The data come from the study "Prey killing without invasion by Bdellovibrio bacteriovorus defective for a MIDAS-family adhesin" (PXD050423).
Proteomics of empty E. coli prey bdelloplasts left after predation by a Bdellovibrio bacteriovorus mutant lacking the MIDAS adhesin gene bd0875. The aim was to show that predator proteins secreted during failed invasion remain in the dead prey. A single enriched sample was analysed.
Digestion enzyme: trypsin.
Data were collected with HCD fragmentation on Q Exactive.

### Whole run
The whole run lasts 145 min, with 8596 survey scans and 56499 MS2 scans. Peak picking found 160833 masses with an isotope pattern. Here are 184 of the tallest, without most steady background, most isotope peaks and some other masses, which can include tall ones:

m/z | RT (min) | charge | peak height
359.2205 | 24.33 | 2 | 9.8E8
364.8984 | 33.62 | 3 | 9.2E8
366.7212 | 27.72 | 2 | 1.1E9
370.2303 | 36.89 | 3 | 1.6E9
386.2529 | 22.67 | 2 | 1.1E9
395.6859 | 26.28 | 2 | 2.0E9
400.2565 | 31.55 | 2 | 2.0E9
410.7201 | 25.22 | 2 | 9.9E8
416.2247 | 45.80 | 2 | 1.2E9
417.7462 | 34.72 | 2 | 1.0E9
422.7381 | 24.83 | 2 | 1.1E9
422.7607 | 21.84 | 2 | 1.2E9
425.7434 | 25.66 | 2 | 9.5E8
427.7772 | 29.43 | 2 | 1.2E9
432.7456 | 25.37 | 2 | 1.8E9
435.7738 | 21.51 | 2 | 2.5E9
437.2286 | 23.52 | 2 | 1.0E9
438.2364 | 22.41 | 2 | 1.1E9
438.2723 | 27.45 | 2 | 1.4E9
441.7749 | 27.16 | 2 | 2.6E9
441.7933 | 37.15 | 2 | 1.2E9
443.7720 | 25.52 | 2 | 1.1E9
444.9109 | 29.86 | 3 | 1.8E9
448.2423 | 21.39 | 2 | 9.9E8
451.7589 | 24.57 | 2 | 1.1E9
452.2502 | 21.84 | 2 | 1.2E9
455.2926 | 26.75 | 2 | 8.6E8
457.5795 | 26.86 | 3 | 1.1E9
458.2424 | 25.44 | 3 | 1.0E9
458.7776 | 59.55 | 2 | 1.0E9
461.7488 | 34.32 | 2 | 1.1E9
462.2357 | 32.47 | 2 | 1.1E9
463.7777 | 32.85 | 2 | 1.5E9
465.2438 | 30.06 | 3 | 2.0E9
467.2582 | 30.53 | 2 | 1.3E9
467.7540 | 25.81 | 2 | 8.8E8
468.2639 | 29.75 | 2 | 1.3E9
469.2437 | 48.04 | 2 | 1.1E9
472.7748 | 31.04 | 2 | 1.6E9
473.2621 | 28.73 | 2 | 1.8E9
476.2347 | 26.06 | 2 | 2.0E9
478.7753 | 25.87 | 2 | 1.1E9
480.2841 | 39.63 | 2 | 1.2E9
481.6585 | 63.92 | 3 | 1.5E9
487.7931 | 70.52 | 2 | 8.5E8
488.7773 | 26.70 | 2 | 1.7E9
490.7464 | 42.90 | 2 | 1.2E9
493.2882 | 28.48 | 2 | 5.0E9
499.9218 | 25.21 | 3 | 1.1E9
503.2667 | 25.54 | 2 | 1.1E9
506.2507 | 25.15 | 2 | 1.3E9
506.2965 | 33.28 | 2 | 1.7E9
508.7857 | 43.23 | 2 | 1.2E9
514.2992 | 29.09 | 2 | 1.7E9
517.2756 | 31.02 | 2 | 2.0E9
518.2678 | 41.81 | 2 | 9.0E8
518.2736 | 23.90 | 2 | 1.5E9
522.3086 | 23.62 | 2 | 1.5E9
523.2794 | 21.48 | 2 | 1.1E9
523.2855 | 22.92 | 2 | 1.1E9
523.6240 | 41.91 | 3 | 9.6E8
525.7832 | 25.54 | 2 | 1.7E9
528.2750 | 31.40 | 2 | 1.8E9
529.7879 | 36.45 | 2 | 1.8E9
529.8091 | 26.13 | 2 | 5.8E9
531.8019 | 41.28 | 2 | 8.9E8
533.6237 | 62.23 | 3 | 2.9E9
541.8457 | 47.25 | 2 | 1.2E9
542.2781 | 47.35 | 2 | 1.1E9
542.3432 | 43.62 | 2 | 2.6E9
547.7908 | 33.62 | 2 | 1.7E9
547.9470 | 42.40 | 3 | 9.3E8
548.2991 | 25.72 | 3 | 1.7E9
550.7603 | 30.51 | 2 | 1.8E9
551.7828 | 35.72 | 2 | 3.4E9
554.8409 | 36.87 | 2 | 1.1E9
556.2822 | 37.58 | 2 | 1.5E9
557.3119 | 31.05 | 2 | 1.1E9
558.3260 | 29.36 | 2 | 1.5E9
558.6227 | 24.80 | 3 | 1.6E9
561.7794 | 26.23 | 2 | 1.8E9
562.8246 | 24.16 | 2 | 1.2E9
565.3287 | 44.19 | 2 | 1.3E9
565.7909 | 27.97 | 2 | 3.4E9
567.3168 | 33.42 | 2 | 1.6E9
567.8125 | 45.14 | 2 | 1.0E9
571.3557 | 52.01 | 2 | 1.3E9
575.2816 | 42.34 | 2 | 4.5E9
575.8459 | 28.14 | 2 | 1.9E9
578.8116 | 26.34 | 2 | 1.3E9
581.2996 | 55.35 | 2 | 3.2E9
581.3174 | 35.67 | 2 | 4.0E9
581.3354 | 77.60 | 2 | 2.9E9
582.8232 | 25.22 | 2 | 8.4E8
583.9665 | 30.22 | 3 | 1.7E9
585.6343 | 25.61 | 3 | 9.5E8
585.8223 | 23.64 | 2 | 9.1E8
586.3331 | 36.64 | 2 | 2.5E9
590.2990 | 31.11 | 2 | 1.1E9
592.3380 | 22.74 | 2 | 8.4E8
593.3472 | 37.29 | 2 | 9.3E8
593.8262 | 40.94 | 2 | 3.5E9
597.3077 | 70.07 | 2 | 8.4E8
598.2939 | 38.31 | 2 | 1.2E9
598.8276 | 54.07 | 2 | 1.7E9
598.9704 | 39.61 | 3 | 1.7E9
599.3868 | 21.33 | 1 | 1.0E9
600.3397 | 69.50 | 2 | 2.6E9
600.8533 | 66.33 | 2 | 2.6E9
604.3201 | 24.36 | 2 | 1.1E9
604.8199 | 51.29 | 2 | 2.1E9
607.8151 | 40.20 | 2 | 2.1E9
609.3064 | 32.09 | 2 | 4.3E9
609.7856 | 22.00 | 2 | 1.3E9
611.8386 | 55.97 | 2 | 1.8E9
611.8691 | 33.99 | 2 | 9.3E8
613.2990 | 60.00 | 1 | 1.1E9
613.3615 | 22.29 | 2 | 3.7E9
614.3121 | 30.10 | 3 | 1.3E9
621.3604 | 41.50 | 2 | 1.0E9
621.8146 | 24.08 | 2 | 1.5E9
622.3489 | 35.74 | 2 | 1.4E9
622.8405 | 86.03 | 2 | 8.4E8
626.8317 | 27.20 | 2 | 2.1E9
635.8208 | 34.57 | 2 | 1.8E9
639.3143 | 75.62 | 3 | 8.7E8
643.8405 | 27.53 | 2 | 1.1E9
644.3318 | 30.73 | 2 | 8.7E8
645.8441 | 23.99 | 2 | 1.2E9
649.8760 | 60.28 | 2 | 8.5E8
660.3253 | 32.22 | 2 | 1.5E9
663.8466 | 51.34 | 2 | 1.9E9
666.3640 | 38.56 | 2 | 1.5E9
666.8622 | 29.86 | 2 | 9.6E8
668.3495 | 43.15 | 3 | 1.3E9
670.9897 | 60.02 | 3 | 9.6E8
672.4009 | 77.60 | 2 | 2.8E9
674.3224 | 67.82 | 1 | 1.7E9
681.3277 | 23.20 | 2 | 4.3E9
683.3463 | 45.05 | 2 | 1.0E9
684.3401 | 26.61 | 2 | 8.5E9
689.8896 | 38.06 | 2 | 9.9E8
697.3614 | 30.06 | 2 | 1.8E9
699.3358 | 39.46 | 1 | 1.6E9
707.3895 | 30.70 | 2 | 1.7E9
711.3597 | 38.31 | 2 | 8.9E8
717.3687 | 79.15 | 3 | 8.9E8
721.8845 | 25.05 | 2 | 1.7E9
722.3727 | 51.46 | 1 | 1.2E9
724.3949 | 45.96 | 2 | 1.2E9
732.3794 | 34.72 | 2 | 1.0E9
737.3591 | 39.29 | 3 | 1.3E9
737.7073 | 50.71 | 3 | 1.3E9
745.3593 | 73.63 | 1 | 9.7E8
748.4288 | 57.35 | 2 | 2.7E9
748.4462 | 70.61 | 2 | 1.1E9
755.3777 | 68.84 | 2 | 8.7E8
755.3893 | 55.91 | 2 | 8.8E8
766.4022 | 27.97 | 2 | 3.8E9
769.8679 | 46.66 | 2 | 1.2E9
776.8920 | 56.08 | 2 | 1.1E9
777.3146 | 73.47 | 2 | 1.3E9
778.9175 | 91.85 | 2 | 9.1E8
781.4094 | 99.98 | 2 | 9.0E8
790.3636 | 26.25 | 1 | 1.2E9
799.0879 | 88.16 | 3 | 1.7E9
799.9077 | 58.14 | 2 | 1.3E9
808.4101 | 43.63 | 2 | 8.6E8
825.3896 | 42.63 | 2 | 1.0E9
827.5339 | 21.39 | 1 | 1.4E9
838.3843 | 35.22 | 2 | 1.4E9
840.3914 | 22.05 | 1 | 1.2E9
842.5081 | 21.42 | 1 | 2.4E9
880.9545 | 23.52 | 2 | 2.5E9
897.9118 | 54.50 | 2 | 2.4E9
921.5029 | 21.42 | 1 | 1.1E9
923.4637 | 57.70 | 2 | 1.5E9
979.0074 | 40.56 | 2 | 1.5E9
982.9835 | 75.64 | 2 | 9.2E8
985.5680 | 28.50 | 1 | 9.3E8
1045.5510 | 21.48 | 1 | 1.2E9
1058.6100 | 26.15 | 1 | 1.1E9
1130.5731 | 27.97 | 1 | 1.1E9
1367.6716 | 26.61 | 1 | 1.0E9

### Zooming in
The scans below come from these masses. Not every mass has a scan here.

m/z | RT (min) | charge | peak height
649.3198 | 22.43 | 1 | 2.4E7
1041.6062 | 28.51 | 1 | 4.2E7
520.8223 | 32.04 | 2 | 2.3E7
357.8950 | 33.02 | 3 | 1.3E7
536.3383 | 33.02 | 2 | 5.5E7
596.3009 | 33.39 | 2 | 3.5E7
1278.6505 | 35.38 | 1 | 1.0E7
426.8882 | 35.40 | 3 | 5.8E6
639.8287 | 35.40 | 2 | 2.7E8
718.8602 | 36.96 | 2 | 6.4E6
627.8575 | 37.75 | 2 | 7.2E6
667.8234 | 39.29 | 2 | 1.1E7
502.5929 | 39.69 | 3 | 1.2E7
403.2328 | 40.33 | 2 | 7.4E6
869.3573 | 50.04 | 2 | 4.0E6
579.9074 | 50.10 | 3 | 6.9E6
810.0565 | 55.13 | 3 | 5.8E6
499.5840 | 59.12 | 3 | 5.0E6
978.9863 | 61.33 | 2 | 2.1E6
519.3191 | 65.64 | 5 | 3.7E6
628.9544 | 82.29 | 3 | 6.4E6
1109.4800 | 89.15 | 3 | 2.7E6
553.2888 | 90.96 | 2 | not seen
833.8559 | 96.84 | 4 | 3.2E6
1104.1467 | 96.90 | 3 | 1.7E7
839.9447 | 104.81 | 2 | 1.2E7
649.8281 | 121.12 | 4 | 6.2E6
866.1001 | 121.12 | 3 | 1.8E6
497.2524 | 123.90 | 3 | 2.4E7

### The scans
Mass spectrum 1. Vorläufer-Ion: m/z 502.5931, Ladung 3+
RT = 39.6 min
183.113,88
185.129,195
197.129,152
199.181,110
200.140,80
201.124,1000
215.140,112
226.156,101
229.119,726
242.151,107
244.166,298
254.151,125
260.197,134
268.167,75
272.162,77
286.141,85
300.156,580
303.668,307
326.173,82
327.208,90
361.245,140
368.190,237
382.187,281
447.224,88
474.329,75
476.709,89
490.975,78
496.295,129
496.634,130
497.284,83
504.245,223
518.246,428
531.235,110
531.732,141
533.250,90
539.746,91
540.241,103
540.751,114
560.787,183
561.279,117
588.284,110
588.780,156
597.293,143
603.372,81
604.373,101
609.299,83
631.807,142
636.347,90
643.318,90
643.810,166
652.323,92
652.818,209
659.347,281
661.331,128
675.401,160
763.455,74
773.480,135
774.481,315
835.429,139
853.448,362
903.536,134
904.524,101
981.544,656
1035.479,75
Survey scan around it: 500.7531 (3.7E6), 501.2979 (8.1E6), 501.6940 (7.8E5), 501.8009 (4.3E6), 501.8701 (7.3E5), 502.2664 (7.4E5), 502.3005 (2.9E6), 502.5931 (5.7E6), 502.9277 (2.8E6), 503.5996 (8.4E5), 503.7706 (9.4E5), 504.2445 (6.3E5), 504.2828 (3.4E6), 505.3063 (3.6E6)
Fragment ions:
| m/z | ion |
|---|---|
| 244.166 | y2 |
| 540.751 | y10++ |
| 597.293 | y11++ |
| 661.331 | y12++ |
| 185.129 | b2 |
| 1035.479 | b10 |
| 226.156 | y2-H2O |
| 588.284 | y11-H2O++ |
| 588.780 | y11-NH3++ |
| 652.323 | y12-H2O++ |
| 652.818 | y12-NH3++ |
Leading candidate: ALQLGIEASNINPK and a calcium ion in place of two protons (+37.947 Da), position not fixed by the fragments
Match confidence: uncertain, 40%

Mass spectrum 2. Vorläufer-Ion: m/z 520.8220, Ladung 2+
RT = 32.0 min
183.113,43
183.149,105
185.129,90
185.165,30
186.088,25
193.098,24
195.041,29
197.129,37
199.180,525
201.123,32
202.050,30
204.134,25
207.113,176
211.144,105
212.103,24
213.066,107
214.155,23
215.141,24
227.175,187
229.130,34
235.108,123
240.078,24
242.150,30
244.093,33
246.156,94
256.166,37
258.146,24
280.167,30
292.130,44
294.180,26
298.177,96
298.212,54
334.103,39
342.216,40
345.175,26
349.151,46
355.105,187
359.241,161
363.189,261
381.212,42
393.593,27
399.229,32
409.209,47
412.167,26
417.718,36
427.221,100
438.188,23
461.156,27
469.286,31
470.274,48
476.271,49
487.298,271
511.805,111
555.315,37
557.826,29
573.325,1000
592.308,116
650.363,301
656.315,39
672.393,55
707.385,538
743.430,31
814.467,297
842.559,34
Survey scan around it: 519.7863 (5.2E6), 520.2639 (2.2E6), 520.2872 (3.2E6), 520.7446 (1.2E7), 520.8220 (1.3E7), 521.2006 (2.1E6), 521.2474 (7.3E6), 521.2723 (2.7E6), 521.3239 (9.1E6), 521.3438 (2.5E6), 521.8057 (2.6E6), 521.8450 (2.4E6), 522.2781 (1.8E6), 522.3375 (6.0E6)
Fragment ions:
| m/z | ion |
|---|---|
| 363.189 | y3 |
| 476.271 | y4 |
| 573.325 | y5 |
| 672.393 | y6 |
| 743.430 | y7 |
| 814.467 | y8 |
| 227.175 | b2 |
| 298.212 | b3 |
| 258.146 | y2-H2O |
| 345.175 | y3-H2O |
| 555.315 | y5-H2O |
| 199.180 | a2 |
| 183.113 | int. LS-H2O |
| 183.149 | int. PL-CO |
| 185.129 | int. LA |
| 197.129 | int. VP |
| 201.123 | int. LS |
| 211.144 | int. PL |
| 242.150 | int. AAV |
| 256.166 | int. LAA |
| 280.167 | int. PLS-H2O |
| 298.177 | int. PLS |
| 427.221 | int. PLSE |
Leading candidate: LLAAVPLSEK
Match confidence: secure, 99%

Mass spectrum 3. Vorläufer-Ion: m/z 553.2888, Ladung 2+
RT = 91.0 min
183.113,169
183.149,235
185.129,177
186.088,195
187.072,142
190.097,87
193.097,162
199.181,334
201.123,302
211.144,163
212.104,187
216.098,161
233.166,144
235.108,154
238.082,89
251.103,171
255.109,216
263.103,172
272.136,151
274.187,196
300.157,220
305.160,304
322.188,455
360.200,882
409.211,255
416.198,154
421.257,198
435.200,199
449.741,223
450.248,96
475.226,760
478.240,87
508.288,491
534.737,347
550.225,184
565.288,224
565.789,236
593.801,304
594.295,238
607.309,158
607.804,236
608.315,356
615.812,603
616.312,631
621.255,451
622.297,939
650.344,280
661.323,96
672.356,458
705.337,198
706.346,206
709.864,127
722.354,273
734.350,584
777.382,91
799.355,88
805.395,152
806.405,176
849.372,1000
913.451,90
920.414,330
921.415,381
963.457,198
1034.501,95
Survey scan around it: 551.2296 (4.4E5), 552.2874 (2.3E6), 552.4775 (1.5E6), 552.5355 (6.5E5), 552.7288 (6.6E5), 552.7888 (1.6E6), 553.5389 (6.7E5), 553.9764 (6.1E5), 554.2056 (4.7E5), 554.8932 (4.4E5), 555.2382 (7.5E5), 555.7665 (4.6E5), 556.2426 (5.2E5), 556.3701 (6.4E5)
Fragment ions:
| m/z | ion |
|---|---|
| 360.200 | y3 |
| 475.226 | y4 |
| 622.297 | y5 |
| 185.129 | b2 |
| 300.157 | b3 |
| 272.136 | y2-NH3 |
| 913.451 | b9-H2O |
Leading candidate: AIDALFDANR
Match confidence: secure, 99%

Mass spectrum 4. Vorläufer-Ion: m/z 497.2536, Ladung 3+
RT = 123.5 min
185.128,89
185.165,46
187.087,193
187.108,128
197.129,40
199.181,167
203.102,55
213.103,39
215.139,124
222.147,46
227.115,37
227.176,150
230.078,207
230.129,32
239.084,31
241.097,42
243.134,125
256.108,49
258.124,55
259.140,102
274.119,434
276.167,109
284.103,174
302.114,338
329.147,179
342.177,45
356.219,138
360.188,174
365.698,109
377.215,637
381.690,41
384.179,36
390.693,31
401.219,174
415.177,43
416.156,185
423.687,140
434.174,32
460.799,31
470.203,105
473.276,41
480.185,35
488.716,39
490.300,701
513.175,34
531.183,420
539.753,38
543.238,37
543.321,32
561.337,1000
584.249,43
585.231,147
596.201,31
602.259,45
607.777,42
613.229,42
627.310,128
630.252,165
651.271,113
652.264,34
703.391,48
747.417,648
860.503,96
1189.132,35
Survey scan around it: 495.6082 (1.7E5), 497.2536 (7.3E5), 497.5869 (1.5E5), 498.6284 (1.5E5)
Fragment ions:
| m/z | ion |
|---|---|
| 276.167 | y2 |
| 377.215 | y3 |
| 490.300 | y4 |
| 561.337 | y5 |
| 747.417 | y6 |
| 860.503 | y7 |
| 302.114 | b2 |
| 416.156 | b3 |
| 531.183 | b4 |
| 630.252 | b5 |
| 259.140 | y2-NH3 |
| 360.188 | y3-NH3 |
| 473.276 | y4-NH3 |
| 543.321 | y5-H2O |
| 365.698 | y6-NH3++ |
| 284.103 | b2-H2O |
| 513.175 | b4-H2O |
| 613.229 | b5-NH3 |
| 274.119 | a2 |
| 602.259 | a5 |
| 185.128 | int. AI |
| 197.129 | int. IT-H2O |
| 203.102 | int. TT |
| 215.139 | int. IT |
| 230.078 | int. ND |
| 230.129 | int. WA-CO |
| 258.124 | int. WA |
| 329.147 | int. NDV |
Leading candidate: DWNDVIWAITTR
Match confidence: secure, 99%

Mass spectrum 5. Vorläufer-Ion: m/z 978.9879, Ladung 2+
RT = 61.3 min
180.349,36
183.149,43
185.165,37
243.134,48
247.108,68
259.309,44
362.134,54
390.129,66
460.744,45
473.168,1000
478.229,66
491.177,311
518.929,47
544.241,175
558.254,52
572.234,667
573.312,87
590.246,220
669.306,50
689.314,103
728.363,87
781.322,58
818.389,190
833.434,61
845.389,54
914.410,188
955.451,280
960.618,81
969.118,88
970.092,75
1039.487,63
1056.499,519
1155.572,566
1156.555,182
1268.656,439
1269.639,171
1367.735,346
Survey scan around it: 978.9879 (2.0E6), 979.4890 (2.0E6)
Fragment ions:
| m/z | ion |
|---|---|
| 573.312 | y5 |
| 818.389 | y7 |
| 955.451 | y8 |
| 478.229 | y8++ |
| 1056.499 | y9 |
| 1155.572 | y10 |
| 1268.656 | y11 |
| 1367.735 | y12 |
| 390.129 | b3 |
| 491.177 | b4 |
| 590.246 | b5 |
| 689.314 | b6 |
| 1039.487 | y9-NH3 |
| 473.168 | b4-H2O |
| 572.234 | b5-H2O |
| 362.134 | a3 |
Leading candidate: [Gln->pyro-Glu]-QDYTVVIVTHNMQQAAR
Match confidence: secure, 99%

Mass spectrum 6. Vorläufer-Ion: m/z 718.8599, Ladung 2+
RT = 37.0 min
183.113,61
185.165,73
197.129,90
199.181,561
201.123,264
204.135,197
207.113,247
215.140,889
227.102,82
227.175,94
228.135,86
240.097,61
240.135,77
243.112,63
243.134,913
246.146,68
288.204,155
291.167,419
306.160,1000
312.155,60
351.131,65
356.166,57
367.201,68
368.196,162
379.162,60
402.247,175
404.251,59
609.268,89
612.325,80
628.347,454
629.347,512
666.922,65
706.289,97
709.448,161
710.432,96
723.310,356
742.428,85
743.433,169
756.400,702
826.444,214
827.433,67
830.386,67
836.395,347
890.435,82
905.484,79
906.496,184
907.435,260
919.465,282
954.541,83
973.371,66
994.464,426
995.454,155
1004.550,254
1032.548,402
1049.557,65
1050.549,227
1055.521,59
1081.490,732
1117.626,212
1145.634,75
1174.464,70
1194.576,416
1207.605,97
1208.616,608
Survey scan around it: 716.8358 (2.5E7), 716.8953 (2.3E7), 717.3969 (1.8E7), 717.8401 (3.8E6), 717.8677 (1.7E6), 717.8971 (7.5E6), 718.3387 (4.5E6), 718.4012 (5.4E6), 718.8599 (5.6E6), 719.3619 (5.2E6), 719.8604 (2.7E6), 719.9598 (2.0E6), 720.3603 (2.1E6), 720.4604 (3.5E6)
Fragment ions:
| m/z | ion |
|---|---|
| 306.160 | y2 |
| 609.268 | y5 |
| 723.310 | y6 |
| 836.395 | y7 |
| 907.435 | y8 |
| 994.464 | y9 |
| 1081.490 | y10 |
| 1194.576 | y11 |
| 243.134 | b2 |
| 706.289 | y6-NH3 |
| 215.140 | a2 |
Leading candidate: IEISSALNSTDMR
Match confidence: secure, 99%

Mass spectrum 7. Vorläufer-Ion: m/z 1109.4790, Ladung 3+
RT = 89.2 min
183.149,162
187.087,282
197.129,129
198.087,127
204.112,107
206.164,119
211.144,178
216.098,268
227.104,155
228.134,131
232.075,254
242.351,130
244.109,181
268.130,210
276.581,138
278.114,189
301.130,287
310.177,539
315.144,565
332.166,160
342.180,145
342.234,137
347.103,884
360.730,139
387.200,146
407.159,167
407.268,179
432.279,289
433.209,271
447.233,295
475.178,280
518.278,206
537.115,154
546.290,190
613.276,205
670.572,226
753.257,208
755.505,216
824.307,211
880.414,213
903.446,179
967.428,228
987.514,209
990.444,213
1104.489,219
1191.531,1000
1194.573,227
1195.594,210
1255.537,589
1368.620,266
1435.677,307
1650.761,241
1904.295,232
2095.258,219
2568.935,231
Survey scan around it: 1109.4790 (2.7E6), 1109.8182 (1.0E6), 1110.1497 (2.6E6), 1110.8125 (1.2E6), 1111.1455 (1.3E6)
Fragment ions:
| m/z | ion |
|---|---|
| 310.177 | y2 |
| 447.233 | y3 |
| 518.278 | y4 |
| 880.414 | y7 |
| 967.428 | y8 |
| 1255.537 | y11 |
| 1368.620 | y12 |
| 315.144 | b3 |
| 475.178 | b4 |
| 824.307 | b7 |
| 1650.761 | y15-CH4SO |
| 332.166 | int. MLS |
| 347.103 | int. C[Carbamidomethyl]AD |
| 407.159 | int. YNE |
| 433.209 | int. PTSF |
| 546.290 | int. PTSFL |
Leading candidate: AGWC[Carbamidomethyl]ADYNEPTSFLNTMLSNSSM[Oxidation]NTAHYK
Match confidence: probable, 90%

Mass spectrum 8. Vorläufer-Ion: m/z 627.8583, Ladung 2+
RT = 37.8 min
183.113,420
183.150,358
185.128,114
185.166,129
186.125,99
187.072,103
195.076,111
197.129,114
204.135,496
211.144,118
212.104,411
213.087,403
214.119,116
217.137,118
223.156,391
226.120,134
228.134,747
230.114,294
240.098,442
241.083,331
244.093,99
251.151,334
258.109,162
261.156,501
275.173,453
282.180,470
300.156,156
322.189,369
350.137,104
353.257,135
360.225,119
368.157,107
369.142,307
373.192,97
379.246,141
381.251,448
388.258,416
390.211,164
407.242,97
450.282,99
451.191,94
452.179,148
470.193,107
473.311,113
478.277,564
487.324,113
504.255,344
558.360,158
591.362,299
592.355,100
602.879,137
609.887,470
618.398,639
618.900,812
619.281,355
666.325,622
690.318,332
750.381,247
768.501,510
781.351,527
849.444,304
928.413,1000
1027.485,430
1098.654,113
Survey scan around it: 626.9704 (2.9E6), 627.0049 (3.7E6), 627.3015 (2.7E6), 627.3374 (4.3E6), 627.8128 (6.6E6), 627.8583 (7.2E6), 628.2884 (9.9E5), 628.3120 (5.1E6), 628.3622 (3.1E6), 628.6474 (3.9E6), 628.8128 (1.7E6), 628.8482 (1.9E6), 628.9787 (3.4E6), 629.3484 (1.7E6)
Fragment ions:
| m/z | ion |
|---|---|
| 204.135 | y2 |
| 275.173 | y3 |
| 388.258 | y4 |
| 487.324 | y5 |
| 558.360 | y6 |
| 768.501 | y8 |
| 258.109 | b2 |
| 186.125 | y2-H2O |
| 240.098 | b2-H2O |
| 241.083 | b2-NH3 |
| 368.157 | b3-H2O |
| 369.142 | b3-NH3 |
| 470.193 | b4-NH3 |
| 750.381 | b7-H2O |
| 849.444 | b8-H2O |
| 230.114 | a2 |
| 282.180 | int. PLA |
| 381.251 | int. PLAV |
Leading candidate: QEQTPLAVIAGK
Match confidence: secure, 99%
Apparently also in the isolation window: GAVVFDNTEFR [z=2] - b3 228.134, y2 322.189, y5 666.325, y6 781.351, y7 928.413, y8 1027.485

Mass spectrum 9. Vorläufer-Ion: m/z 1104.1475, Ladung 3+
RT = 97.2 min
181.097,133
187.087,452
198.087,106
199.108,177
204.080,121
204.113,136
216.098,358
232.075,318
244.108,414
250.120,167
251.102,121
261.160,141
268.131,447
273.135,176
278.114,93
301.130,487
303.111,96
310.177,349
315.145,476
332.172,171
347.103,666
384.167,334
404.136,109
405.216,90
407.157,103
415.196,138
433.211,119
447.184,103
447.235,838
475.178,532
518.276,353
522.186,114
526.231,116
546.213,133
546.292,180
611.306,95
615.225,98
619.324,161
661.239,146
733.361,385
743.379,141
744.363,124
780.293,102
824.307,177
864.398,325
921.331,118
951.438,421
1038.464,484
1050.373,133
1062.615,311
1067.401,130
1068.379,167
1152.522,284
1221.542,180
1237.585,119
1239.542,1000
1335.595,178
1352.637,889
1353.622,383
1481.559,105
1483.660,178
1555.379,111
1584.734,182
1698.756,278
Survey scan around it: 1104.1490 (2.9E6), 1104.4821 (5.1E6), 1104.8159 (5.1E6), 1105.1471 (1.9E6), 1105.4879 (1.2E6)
Against scan 7, the neutral mass is about 15.99 Da lighter. The peaks in common include scan 7's b3, b4, b7, y2, y3 and y4. Shifted by that mass: that scan's y8 to 951.438, y11 to 1239.542, y12 to 1352.637.
Fragment ions:
| m/z | ion |
|---|---|
| 310.177 | y2 |
| 447.235 | y3 |
| 518.276 | y4 |
| 619.324 | y5 |
| 733.361 | y6 |
| 864.398 | y7 |
| 951.438 | y8 |
| 1038.464 | y9 |
| 1152.522 | y10 |
| 1239.542 | y11 |
| 1352.637 | y12 |
| 1483.660 | y13 |
| 1584.734 | y14 |
| 1698.756 | y15 |
| 315.145 | b3 |
| 475.178 | b4 |
| 546.213 | b5 |
| 661.239 | b6 |
| 824.307 | b7 |
| 1067.401 | b9 |
| 1221.542 | y11-H2O |
| 1335.595 | y12-NH3 |
| 921.331 | b8-NH3 |
| 1050.373 | b9-NH3 |
| 1481.559 | b13-H2O |
| 447.184 | a4 |
| 181.097 | int. PT-H2O |
| 198.087 | int. NT-H2O |
| 199.108 | int. PT |
| 204.080 | int. C[Carbamidomethyl]A-CO |
| 216.098 | int. NT |
| 232.075 | int. C[Carbamidomethyl]A |
| 244.108 | int. GW |
| 250.120 | int. YN-CO |
| 261.160 | int. FL |
| 273.135 | int. HY-CO |
| 278.114 | int. YN |
| 301.130 | int. HY |
| 347.103 | int. C[Carbamidomethyl]AD |
| 404.136 | int. GWC[Carbamidomethyl] |
| 407.157 | int. YNE |
| 433.211 | int. PTSF |
| 522.186 | int. DYNE |
| 546.292 | int. PTSFL |
Leading candidate: AGWC[Carbamidomethyl]ADYNEPTSFLNTMLSNSSMNTAHYK
Match confidence: secure, 99%

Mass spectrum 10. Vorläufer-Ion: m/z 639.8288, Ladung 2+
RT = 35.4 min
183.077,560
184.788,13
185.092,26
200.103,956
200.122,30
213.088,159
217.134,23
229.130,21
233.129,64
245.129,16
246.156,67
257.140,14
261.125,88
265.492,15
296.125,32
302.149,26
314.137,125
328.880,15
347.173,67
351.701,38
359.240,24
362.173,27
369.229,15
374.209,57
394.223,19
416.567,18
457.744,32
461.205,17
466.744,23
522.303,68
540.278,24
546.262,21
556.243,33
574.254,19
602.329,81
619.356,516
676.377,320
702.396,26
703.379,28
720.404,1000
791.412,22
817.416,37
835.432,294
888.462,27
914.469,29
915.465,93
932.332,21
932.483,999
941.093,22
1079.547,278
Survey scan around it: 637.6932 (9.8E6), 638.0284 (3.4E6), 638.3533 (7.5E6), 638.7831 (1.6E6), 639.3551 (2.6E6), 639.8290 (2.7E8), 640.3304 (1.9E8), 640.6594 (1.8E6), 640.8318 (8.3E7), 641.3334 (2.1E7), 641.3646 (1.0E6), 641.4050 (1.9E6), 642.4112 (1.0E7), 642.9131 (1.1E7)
Fragment ions:
| m/z | ion |
|---|---|
| 246.156 | y2 |
| 359.240 | y3 |
| 522.303 | y4 |
| 619.356 | y5 |
| 720.404 | y6 |
| 835.432 | y7 |
| 932.483 | y8 |
| 466.744 | y8++ |
| 1079.547 | y9 |
| 540.278 | y9++ |
| 200.103 | b2 |
| 347.173 | b3 |
| 229.130 | y2-NH3 |
| 602.329 | y5-NH3 |
| 702.396 | y6-H2O |
| 703.379 | y6-NH3 |
| 351.701 | y6-H2O++ |
| 817.416 | y7-H2O |
| 914.469 | y8-H2O |
| 915.465 | y8-NH3 |
| 457.744 | y8-H2O++ |
| 183.077 | b2-NH3 |
| 185.092 | int. PD-CO |
| 213.088 | int. PD |
| 217.134 | int. FP-CO |
| 233.129 | int. PY-CO |
| 245.129 | int. FP |
| 261.125 | int. PY |
| 296.125 | int. PDT-H2O |
| 314.137 | int. PDT |
| 362.173 | int. TPY |
| 374.209 | int. PYI |
| 461.205 | int. FPDT |
| 574.254 | int. PDTPY |
Leading candidate: AQFPDTPYIAR
Match confidence: secure, 99%

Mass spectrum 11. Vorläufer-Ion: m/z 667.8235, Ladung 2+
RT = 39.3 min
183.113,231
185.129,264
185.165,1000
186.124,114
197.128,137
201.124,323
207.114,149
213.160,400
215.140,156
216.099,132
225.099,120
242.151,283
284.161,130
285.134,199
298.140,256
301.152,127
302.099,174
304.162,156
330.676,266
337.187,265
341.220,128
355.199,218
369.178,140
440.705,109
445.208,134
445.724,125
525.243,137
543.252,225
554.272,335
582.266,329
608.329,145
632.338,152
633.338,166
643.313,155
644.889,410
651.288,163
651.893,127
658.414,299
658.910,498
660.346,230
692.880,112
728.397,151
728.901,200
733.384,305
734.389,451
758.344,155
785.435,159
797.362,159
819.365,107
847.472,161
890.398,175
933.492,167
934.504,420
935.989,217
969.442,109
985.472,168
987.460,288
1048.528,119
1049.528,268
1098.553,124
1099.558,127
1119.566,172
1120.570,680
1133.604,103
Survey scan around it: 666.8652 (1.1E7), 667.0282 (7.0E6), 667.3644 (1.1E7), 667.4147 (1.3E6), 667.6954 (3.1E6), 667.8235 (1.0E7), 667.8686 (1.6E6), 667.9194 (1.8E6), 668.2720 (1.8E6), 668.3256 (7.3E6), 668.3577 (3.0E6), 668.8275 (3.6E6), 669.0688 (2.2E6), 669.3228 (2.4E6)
Fragment ions:
| m/z | ion |
|---|---|
| 543.252 | y5 |
| 819.365 | y7 |
| 890.398 | y8 |
| 987.460 | y9 |
| 201.124 | b2 |
| 301.152 | y3-H2O |
| 525.243 | y5-H2O |
| 969.442 | y9-H2O |
| 183.113 | b2-H2O |
Leading candidate: ISFPAEFHSQTA
Match confidence: probable, 90%

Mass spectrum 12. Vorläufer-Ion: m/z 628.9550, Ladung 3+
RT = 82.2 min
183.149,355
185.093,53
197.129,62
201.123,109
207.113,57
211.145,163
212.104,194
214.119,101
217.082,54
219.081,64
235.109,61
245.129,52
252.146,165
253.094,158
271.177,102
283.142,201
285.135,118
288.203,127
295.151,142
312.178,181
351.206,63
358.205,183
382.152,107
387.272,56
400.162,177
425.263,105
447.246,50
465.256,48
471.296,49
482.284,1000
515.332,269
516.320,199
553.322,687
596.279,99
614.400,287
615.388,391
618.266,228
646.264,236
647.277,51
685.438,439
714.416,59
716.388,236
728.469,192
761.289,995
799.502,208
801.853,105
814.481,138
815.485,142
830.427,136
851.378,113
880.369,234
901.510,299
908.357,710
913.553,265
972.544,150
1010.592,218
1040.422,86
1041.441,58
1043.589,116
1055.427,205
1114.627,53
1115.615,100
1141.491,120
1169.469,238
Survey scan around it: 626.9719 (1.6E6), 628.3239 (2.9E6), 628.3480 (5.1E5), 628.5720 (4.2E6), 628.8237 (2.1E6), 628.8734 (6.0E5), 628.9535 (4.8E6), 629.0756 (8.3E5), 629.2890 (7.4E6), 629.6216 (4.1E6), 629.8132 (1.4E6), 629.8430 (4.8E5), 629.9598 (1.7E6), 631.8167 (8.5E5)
Fragment ions:
| m/z | ion |
|---|---|
| 312.178 | y2 |
| 425.263 | y3 |
| 482.284 | y4 |
| 553.322 | y5 |
| 716.388 | y6 |
| 830.427 | y7 |
| 646.264 | b5 |
| 761.289 | b6 |
| 908.357 | b7 |
| 1055.427 | b8 |
| 1169.469 | b9 |
| 295.151 | y2-NH3 |
| 465.256 | y4-NH3 |
| 618.266 | a5 |
| 880.369 | a7 |
| 400.162 | int. FHD |
Leading candidate: [Gln->pyro-Glu]-QSYFHDFFNYAGIHR
Match confidence: secure, 99%
Apparently also in the isolation window: DMPNALVEVLR [z=2] - y2 288.203, y3 387.272, y6 728.469, y7 799.502, y8 913.553

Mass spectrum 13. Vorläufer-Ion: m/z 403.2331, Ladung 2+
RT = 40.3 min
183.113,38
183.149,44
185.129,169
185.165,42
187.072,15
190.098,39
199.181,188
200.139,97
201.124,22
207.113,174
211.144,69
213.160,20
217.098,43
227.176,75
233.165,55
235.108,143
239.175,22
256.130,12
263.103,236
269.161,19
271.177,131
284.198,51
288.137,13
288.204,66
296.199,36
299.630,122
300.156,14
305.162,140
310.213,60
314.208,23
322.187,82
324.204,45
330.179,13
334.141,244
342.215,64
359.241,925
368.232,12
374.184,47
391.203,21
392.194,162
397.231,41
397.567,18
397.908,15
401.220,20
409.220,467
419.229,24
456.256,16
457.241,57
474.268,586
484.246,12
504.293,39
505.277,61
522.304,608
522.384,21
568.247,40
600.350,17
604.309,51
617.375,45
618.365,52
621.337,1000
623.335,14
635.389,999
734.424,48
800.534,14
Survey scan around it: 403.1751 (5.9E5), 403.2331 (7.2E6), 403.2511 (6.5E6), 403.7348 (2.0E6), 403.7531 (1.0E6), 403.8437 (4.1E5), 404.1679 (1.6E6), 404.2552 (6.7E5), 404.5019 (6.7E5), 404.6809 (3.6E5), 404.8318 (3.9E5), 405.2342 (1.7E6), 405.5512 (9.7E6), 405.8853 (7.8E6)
Fragment ions:
| m/z | ion |
|---|---|
| 288.204 | y2 |
| 359.241 | y3 |
| 474.268 | y4 |
| 621.337 | y5 |
| 734.424 | y6 |
| 185.129 | b2 |
| 271.177 | y2-NH3 |
| 342.215 | y3-NH3 |
| 456.256 | y4-H2O |
| 457.241 | y4-NH3 |
| 604.309 | y5-NH3 |
| 300.156 | int. DAI |
| 334.141 | int. FDA |
Leading candidate: ALFDAIR
Match confidence: secure, 99%

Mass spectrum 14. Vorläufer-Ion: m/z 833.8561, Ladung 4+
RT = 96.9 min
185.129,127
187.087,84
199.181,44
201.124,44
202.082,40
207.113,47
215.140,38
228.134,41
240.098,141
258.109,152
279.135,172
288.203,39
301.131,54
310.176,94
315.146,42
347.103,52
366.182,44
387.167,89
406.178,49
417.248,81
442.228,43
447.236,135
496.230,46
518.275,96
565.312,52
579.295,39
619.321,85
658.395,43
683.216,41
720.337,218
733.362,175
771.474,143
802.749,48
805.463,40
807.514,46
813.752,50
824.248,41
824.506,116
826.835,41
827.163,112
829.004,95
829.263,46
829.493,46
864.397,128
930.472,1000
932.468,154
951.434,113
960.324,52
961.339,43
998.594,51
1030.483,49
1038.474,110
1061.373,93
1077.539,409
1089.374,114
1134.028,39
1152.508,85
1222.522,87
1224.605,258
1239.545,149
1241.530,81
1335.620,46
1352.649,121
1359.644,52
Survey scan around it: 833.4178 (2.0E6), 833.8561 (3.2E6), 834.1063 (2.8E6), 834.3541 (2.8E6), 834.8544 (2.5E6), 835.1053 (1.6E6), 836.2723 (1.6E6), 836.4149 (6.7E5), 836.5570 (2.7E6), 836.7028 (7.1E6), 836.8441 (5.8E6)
Compared with scan 9, the neutral mass is about 21.97 Da heavier. Recurring here: scan 9's y5, y6, y7, y8, y9, y10, y11 and y12. Moved by the same mass: scan 9's b6 to 683.216, b9 to 1089.374.
Fragment ions:
| m/z | ion |
|---|---|
| 310.176 | y2 |
| 447.236 | y3 |
| 518.275 | y4 |
| 619.321 | y5 |
| 207.113 | y5+++ |
| 733.362 | y6 |
| 864.397 | y7 |
| 951.434 | y8 |
| 1038.474 | y9 |
| 1152.508 | y10 |
| 1239.545 | y11 |
| 1352.649 | y12 |
| 315.146 | b3 |
| 683.216 | b6 |
| 960.324 | b8 |
| 1089.374 | b9 |
| 1222.522 | y11-NH3 |
| 1335.620 | y12-NH3 |
| 1061.373 | a9 |
Leading candidate: AGWC[Carbamidomethyl]ADYNEPTSFLNTMLSNSSMNTAHYK with a sodium ion in place of a proton (+21.982 Da); the site is not settled
Match confidence: probable, 90%

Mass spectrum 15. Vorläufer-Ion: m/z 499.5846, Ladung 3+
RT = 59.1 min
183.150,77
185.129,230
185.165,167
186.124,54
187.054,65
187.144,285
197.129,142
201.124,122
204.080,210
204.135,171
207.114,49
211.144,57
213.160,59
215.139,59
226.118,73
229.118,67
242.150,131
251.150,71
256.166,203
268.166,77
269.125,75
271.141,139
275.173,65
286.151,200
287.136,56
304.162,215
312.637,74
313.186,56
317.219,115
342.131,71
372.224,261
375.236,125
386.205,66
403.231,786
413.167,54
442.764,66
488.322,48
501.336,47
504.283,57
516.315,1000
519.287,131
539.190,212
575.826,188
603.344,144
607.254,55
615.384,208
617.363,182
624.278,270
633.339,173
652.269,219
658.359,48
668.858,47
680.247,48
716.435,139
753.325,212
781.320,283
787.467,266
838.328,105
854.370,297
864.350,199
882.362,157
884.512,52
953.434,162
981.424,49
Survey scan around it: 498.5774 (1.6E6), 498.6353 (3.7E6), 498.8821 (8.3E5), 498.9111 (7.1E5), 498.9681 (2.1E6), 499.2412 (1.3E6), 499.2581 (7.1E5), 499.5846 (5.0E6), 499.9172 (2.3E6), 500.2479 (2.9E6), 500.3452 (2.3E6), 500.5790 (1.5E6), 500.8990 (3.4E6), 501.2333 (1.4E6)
Fragment ions: no ion series assigned
Leading candidate: not identified

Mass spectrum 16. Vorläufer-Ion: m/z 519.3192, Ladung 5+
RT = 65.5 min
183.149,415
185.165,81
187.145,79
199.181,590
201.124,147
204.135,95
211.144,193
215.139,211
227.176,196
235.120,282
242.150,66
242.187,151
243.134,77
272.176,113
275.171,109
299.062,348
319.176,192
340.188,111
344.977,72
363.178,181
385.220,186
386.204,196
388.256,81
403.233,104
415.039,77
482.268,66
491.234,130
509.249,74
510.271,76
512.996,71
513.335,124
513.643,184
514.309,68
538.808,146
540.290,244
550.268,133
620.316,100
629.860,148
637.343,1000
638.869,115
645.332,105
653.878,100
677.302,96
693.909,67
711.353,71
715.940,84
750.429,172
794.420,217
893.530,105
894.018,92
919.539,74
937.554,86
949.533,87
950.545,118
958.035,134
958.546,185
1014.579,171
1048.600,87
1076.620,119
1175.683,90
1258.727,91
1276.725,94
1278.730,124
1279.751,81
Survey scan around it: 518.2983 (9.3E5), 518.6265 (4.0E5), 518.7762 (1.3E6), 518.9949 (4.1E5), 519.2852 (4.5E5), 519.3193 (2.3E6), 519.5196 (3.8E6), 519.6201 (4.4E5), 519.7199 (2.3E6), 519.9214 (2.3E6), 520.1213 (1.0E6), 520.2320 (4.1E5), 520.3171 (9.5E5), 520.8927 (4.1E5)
Fragment ions:
| m/z | ion |
|---|---|
| 275.171 | y2 |
| 403.233 | y3 |
| 540.290 | y4 |
| 637.343 | y5 |
| 319.176 | y5++ |
| 750.429 | y6 |
| 950.545 | y8 |
| 893.530 | y16++ |
| 958.035 | y17++ |
| 1014.579 | y18++ |
| 227.176 | b2 |
| 715.940 | b13++ |
| 385.220 | y3-H2O |
| 386.204 | y3-NH3 |
| 620.316 | y5-NH3 |
| 949.533 | y17-NH3++ |
| 199.181 | a2 |
| 340.188 | int. PLE |
| 363.178 | int. PHQ |
| 491.234 | int. PHQQ |
Leading candidate: LLLKPLEGIERPALVTVLPHQQK
Match confidence: secure, 99%

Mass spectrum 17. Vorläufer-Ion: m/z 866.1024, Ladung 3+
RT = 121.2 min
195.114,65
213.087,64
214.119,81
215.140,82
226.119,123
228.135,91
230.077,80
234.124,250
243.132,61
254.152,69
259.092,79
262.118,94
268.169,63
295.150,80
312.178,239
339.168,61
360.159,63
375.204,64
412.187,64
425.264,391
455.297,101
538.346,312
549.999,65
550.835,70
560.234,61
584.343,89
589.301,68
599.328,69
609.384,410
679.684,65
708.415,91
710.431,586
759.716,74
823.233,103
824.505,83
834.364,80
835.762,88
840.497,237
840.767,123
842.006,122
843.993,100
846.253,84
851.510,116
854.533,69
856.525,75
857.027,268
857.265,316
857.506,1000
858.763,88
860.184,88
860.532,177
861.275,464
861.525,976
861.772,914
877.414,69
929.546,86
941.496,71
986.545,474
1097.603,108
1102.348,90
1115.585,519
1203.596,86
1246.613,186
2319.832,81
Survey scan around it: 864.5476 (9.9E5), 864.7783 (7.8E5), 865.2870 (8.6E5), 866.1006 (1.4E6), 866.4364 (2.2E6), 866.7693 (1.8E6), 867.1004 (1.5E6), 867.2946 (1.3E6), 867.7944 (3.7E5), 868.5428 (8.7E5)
Fragment ions:
| m/z | ion |
|---|---|
| 312.178 | y2 |
| 425.264 | y3 |
| 538.346 | y4 |
| 609.384 | y5 |
| 710.431 | y6 |
| 857.506 | y7 |
| 986.545 | y8 |
| 1115.585 | y9 |
| 1246.613 | y10 |
| 214.119 | b2 |
| 455.297 | b4 |
| 584.343 | b5 |
| 1203.596 | b10 |
| 295.150 | y2-NH3 |
Leading candidate: VNKLELNYDNFMEEFTAILHR
Match confidence: secure, 99%

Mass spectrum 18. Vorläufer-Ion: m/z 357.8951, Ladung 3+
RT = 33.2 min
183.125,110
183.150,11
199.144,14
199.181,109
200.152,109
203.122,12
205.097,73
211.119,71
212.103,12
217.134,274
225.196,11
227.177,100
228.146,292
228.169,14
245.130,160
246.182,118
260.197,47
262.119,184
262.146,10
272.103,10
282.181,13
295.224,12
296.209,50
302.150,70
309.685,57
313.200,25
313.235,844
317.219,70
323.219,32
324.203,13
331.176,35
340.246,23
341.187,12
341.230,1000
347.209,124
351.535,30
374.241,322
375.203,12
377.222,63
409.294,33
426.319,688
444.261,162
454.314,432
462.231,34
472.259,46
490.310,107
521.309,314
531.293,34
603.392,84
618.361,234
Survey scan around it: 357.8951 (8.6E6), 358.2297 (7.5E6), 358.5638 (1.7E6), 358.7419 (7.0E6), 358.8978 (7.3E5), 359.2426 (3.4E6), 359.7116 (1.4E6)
Fragment ions:
| m/z | ion |
|---|---|
| 260.197 | y2 |
| 317.219 | y3 |
| 374.241 | y4 |
| 521.309 | y5 |
| 618.361 | y6 |
| 309.685 | y6++ |
| 282.181 | y8+++ |
| 228.146 | b2 |
| 341.230 | b3 |
| 454.314 | b4 |
| 211.119 | b2-NH3 |
| 323.219 | b3-H2O |
| 324.203 | b3-NH3 |
| 200.152 | a2 |
| 313.235 | a3 |
| 426.319 | a4 |
| 199.181 | int. LI-CO |
| 205.097 | int. FG |
| 217.134 | int. PF-CO |
| 227.177 | int. LI |
| 245.130 | int. PF |
| 262.119 | int. FGG |
| 302.150 | int. PFG |
| 375.203 | int. FGGI |
| 472.259 | int. PFGGI |
Leading candidate: RALIPFGGIK
Match confidence: uncertain, 50%
Not ruled out: RAIIPFGGIK - uncertain, 50%
The sequence fits with Ile and with Leu.

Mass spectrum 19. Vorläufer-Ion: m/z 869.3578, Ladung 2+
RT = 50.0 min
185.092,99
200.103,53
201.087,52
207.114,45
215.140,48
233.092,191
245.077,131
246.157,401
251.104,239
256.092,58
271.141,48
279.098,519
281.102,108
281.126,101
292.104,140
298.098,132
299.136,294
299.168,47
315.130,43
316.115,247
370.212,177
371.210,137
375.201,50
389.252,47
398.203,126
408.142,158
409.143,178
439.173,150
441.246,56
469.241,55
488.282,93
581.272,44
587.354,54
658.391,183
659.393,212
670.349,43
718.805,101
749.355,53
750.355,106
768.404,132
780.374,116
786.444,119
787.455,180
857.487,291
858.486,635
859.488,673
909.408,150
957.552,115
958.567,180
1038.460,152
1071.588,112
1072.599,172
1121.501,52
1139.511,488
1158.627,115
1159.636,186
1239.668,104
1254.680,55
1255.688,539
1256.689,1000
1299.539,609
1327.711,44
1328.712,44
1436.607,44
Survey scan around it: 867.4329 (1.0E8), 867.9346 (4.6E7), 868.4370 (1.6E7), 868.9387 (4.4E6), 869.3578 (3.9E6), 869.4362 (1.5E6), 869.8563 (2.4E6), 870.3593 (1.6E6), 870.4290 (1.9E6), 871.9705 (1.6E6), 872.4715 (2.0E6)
Fragment ions:
| m/z | ion |
|---|---|
| 389.252 | y3 |
| 780.374 | y6 |
| 909.408 | y7 |
| 1038.460 | y8 |
| 1139.511 | y9 |
| 1299.539 | y10 |
| 1436.607 | y11 |
| 718.805 | y11++ |
| 439.173 | b3 |
| 1121.501 | y9-H2O |
Leading candidate: DWHC[Carbamidomethyl]TEEMMELTR
Match confidence: secure, 99%

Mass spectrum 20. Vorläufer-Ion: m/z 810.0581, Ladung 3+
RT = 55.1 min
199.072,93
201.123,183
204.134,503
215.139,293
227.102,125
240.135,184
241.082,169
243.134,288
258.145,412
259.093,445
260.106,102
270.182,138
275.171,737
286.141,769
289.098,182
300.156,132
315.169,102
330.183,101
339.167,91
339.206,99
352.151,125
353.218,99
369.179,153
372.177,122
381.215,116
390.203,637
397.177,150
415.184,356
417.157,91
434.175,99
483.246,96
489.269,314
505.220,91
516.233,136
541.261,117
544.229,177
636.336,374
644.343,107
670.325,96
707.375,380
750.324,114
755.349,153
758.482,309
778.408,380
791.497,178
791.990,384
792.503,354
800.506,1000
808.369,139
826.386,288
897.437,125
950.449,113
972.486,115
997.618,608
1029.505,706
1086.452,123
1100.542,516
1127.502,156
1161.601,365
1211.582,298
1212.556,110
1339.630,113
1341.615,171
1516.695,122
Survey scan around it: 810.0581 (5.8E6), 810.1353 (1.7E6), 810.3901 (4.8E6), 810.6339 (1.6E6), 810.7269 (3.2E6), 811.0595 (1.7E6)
Fragment ions:
| m/z | ion |
|---|---|
| 204.134 | y2 |
| 275.171 | y3 |
| 390.203 | y4 |
| 489.269 | y5 |
| 636.336 | y6 |
| 707.375 | y7 |
| 778.408 | y8 |
| 972.486 | y10 |
| 1029.505 | y11 |
| 1100.542 | y12 |
| 1516.695 | y15 |
| 286.141 | b3 |
| 415.184 | b4 |
| 544.229 | b5 |
| 1211.582 | y13-NH3 |
| 1339.630 | y14-NH3 |
| 670.325 | y14-NH3++ |
| 750.324 | y15-NH3++ |
| 397.177 | b4-H2O |
| 258.145 | a3 |
| 516.233 | a5 |
| 215.139 | int. LE-CO |
| 241.082 | int. EE-H2O |
| 243.134 | int. LE |
| 259.093 | int. EE |
| 260.106 | int. VC[Carbamidomethyl] |
| 270.182 | int. IGV |
| 289.098 | int. C[Carbamidomethyl]Q |
| 300.156 | int. GLE |
| 372.177 | int. LEE |
| 417.157 | int. C[Carbamidomethyl]QQ |
Leading candidate: DGLEEIGVVC[Carbamidomethyl]QQAGGHAAFVDAGK
Match confidence: secure, 99%

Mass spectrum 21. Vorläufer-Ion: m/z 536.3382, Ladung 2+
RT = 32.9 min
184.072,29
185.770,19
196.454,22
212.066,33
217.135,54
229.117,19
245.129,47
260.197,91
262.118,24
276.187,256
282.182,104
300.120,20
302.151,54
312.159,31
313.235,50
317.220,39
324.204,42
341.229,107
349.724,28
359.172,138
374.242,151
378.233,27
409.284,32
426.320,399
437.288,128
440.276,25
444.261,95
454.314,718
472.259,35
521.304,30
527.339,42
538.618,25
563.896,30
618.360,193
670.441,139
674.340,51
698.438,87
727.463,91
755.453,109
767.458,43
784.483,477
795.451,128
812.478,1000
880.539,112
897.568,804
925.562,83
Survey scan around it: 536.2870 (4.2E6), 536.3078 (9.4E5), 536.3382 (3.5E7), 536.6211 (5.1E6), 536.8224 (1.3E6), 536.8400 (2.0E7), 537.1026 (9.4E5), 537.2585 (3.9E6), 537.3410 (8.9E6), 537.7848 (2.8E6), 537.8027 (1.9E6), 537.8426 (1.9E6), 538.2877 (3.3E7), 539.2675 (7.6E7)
Fragment ions:
| m/z | ion |
|---|---|
| 260.197 | y2 |
| 317.220 | y3 |
| 374.242 | y4 |
| 521.304 | y5 |
| 618.360 | y6 |
| 341.229 | b3 |
| 454.314 | b4 |
| 276.187 | b5++ |
| 698.438 | b6 |
| 349.724 | b6++ |
| 755.453 | b7 |
| 378.233 | b7++ |
| 812.478 | b8 |
| 925.562 | b9 |
| 324.204 | b3-NH3 |
| 437.288 | b4-NH3 |
| 795.451 | b8-NH3 |
| 313.235 | a3 |
| 426.320 | a4 |
| 670.441 | a6 |
| 727.463 | a7 |
| 784.483 | a8 |
| 897.568 | a9 |
| 527.339 | precursor-H2O++ |
| 217.135 | int. PF-CO |
| 245.129 | int. PF |
| 262.118 | int. FGG |
| 302.151 | int. PFG |
| 359.172 | int. PFGG |
| 472.259 | int. PFGGI |
Leading candidate: RALIPFGGIK
Match confidence: uncertain, 50%
Not ruled out: RAIIPFGGIK - uncertain, 50%
The sequence fits with Ile and with Leu.

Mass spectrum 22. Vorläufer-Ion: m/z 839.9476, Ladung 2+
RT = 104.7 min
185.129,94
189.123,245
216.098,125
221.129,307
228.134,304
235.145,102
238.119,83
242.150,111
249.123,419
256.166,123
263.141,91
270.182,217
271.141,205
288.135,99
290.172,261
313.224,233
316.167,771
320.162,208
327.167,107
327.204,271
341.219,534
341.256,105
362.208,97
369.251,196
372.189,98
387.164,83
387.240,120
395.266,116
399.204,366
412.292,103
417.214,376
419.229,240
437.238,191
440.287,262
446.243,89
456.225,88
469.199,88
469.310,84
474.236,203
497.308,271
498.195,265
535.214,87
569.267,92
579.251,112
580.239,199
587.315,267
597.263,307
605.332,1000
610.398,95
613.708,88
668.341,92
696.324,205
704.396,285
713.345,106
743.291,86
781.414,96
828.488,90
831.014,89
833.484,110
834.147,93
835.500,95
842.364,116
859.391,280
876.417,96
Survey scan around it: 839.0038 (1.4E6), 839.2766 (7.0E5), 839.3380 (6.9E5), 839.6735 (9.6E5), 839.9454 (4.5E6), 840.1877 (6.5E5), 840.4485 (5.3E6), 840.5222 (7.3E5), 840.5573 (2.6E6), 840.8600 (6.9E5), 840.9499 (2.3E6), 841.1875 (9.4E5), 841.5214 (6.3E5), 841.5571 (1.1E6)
Fragment ions:
| m/z | ion |
|---|---|
| 189.123 | y2 |
| 290.172 | y3 |
| 437.238 | y4 |
| 605.332 | y6 |
| 704.396 | y7 |
| 228.134 | b2 |
| 876.417 | b8 |
| 419.229 | y4-H2O |
| 587.315 | y6-H2O |
| 597.263 | b6-NH3 |
| 696.324 | b7-NH3 |
| 859.391 | b8-NH3 |
| 271.141 | int. NGV |
| 316.167 | int. PAF |
| 320.162 | int. GVY |
| 362.208 | int. VYV |
| 372.189 | int. TNGV |
| 387.164 | int. NTNG |
| 417.214 | int. PAFT |
| 474.236 | int. PAFTG |
Leading candidate: VQNTNGVYVVPAFTGL
Match confidence: secure, 99%

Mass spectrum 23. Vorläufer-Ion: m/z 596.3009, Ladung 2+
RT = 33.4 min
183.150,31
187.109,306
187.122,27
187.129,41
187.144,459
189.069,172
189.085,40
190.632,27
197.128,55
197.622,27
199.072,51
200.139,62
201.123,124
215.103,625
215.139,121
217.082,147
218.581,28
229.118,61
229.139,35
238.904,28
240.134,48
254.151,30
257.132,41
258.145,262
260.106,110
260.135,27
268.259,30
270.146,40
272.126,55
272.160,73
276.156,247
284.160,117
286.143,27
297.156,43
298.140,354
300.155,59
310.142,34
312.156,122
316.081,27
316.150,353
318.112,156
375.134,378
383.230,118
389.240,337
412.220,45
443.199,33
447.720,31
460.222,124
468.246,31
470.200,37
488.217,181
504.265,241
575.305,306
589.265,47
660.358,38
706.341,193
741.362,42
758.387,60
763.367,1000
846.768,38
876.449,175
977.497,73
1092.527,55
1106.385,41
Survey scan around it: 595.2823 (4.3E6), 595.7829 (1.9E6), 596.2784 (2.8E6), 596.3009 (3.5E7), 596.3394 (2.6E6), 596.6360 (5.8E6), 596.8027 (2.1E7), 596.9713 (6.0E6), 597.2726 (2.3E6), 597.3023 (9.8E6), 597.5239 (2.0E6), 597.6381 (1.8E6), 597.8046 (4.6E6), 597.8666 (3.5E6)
Fragment ions:
| m/z | ion |
|---|---|
| 276.156 | y2 |
| 389.240 | y3 |
| 504.265 | y4 |
| 575.305 | y5 |
| 706.341 | y6 |
| 763.367 | y7 |
| 876.449 | y8 |
| 977.497 | y9 |
| 1092.527 | y10 |
| 215.103 | b2 |
| 316.150 | b3 |
| 258.145 | y2-H2O |
| 298.140 | b3-H2O |
| 468.246 | b5-H2O |
| 187.109 | a2 |
| 187.144 | int. TL-CO |
| 189.069 | int. GM |
| 189.085 | int. DT-CO |
| 197.128 | int. TL-H2O |
| 199.072 | int. DT-H2O |
| 201.123 | int. DI-CO |
| 215.139 | int. TL |
| 217.082 | int. DT |
| 229.118 | int. DI |
| 254.151 | int. TLG-H2O |
| 260.106 | int. GMA |
| 272.160 | int. TLG |
| 300.155 | int. ADI |
| 318.112 | int. MAD |
| 375.134 | int. GMAD |
Leading candidate: VDTLGMADIEK
Match confidence: secure, 99%

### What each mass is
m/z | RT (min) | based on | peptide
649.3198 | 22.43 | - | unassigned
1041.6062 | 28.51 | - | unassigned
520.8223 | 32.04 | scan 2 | LLAAVPLSEK
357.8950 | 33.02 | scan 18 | RALIPFGGIK (I or L uncertain)
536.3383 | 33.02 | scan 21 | RALIPFGGIK (I or L uncertain)
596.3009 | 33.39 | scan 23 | VDTLGMADIEK
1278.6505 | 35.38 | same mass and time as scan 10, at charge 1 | AQFPDTPYIAR
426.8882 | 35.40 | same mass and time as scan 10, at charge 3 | AQFPDTPYIAR
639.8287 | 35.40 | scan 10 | AQFPDTPYIAR
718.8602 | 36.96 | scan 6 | IEISSALNSTDMR
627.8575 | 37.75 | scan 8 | QEQTPLAVIAGK
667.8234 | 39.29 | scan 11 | ISFPAEFHSQTA
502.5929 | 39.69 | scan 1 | ALQLGIEASNINPK with a calcium ion in place of two protons (+37.947 Da) (unlocalised) (only a guess)
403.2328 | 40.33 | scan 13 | ALFDAIR
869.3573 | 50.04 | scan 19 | DWHC[Carbamidomethyl]TEEMMELTR
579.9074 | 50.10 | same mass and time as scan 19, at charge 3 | DWHC[Carbamidomethyl]TEEMMELTR
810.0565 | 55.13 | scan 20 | DGLEEIGVVC[Carbamidomethyl]QQAGGHAAFVDAGK
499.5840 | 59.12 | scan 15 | unassigned
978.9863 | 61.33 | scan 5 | [Gln->pyro-Glu]-QDYTVVIVTHNMQQAAR
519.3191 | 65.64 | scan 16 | LLLKPLEGIERPALVTVLPHQQK
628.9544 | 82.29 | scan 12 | [Gln->pyro-Glu]-QSYFHDFFNYAGIHR
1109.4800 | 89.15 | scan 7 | AGWC[Carbamidomethyl]ADYNEPTSFLNTMLSNSSM[Oxidation]NTAHYK
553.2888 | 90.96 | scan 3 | AIDALFDANR
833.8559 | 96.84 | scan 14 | AGWC[Carbamidomethyl]ADYNEPTSFLNTMLSNSSMNTAHYK plus a sodium ion in place of a proton (+21.982 Da), site not determined
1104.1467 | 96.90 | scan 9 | AGWC[Carbamidomethyl]ADYNEPTSFLNTMLSNSSMNTAHYK
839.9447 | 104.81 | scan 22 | VQNTNGVYVVPAFTGL
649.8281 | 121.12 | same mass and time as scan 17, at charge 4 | VNKLELNYDNFMEEFTAILHR
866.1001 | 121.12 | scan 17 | VNKLELNYDNFMEEFTAILHR
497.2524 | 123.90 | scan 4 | DWNDVIWAITTR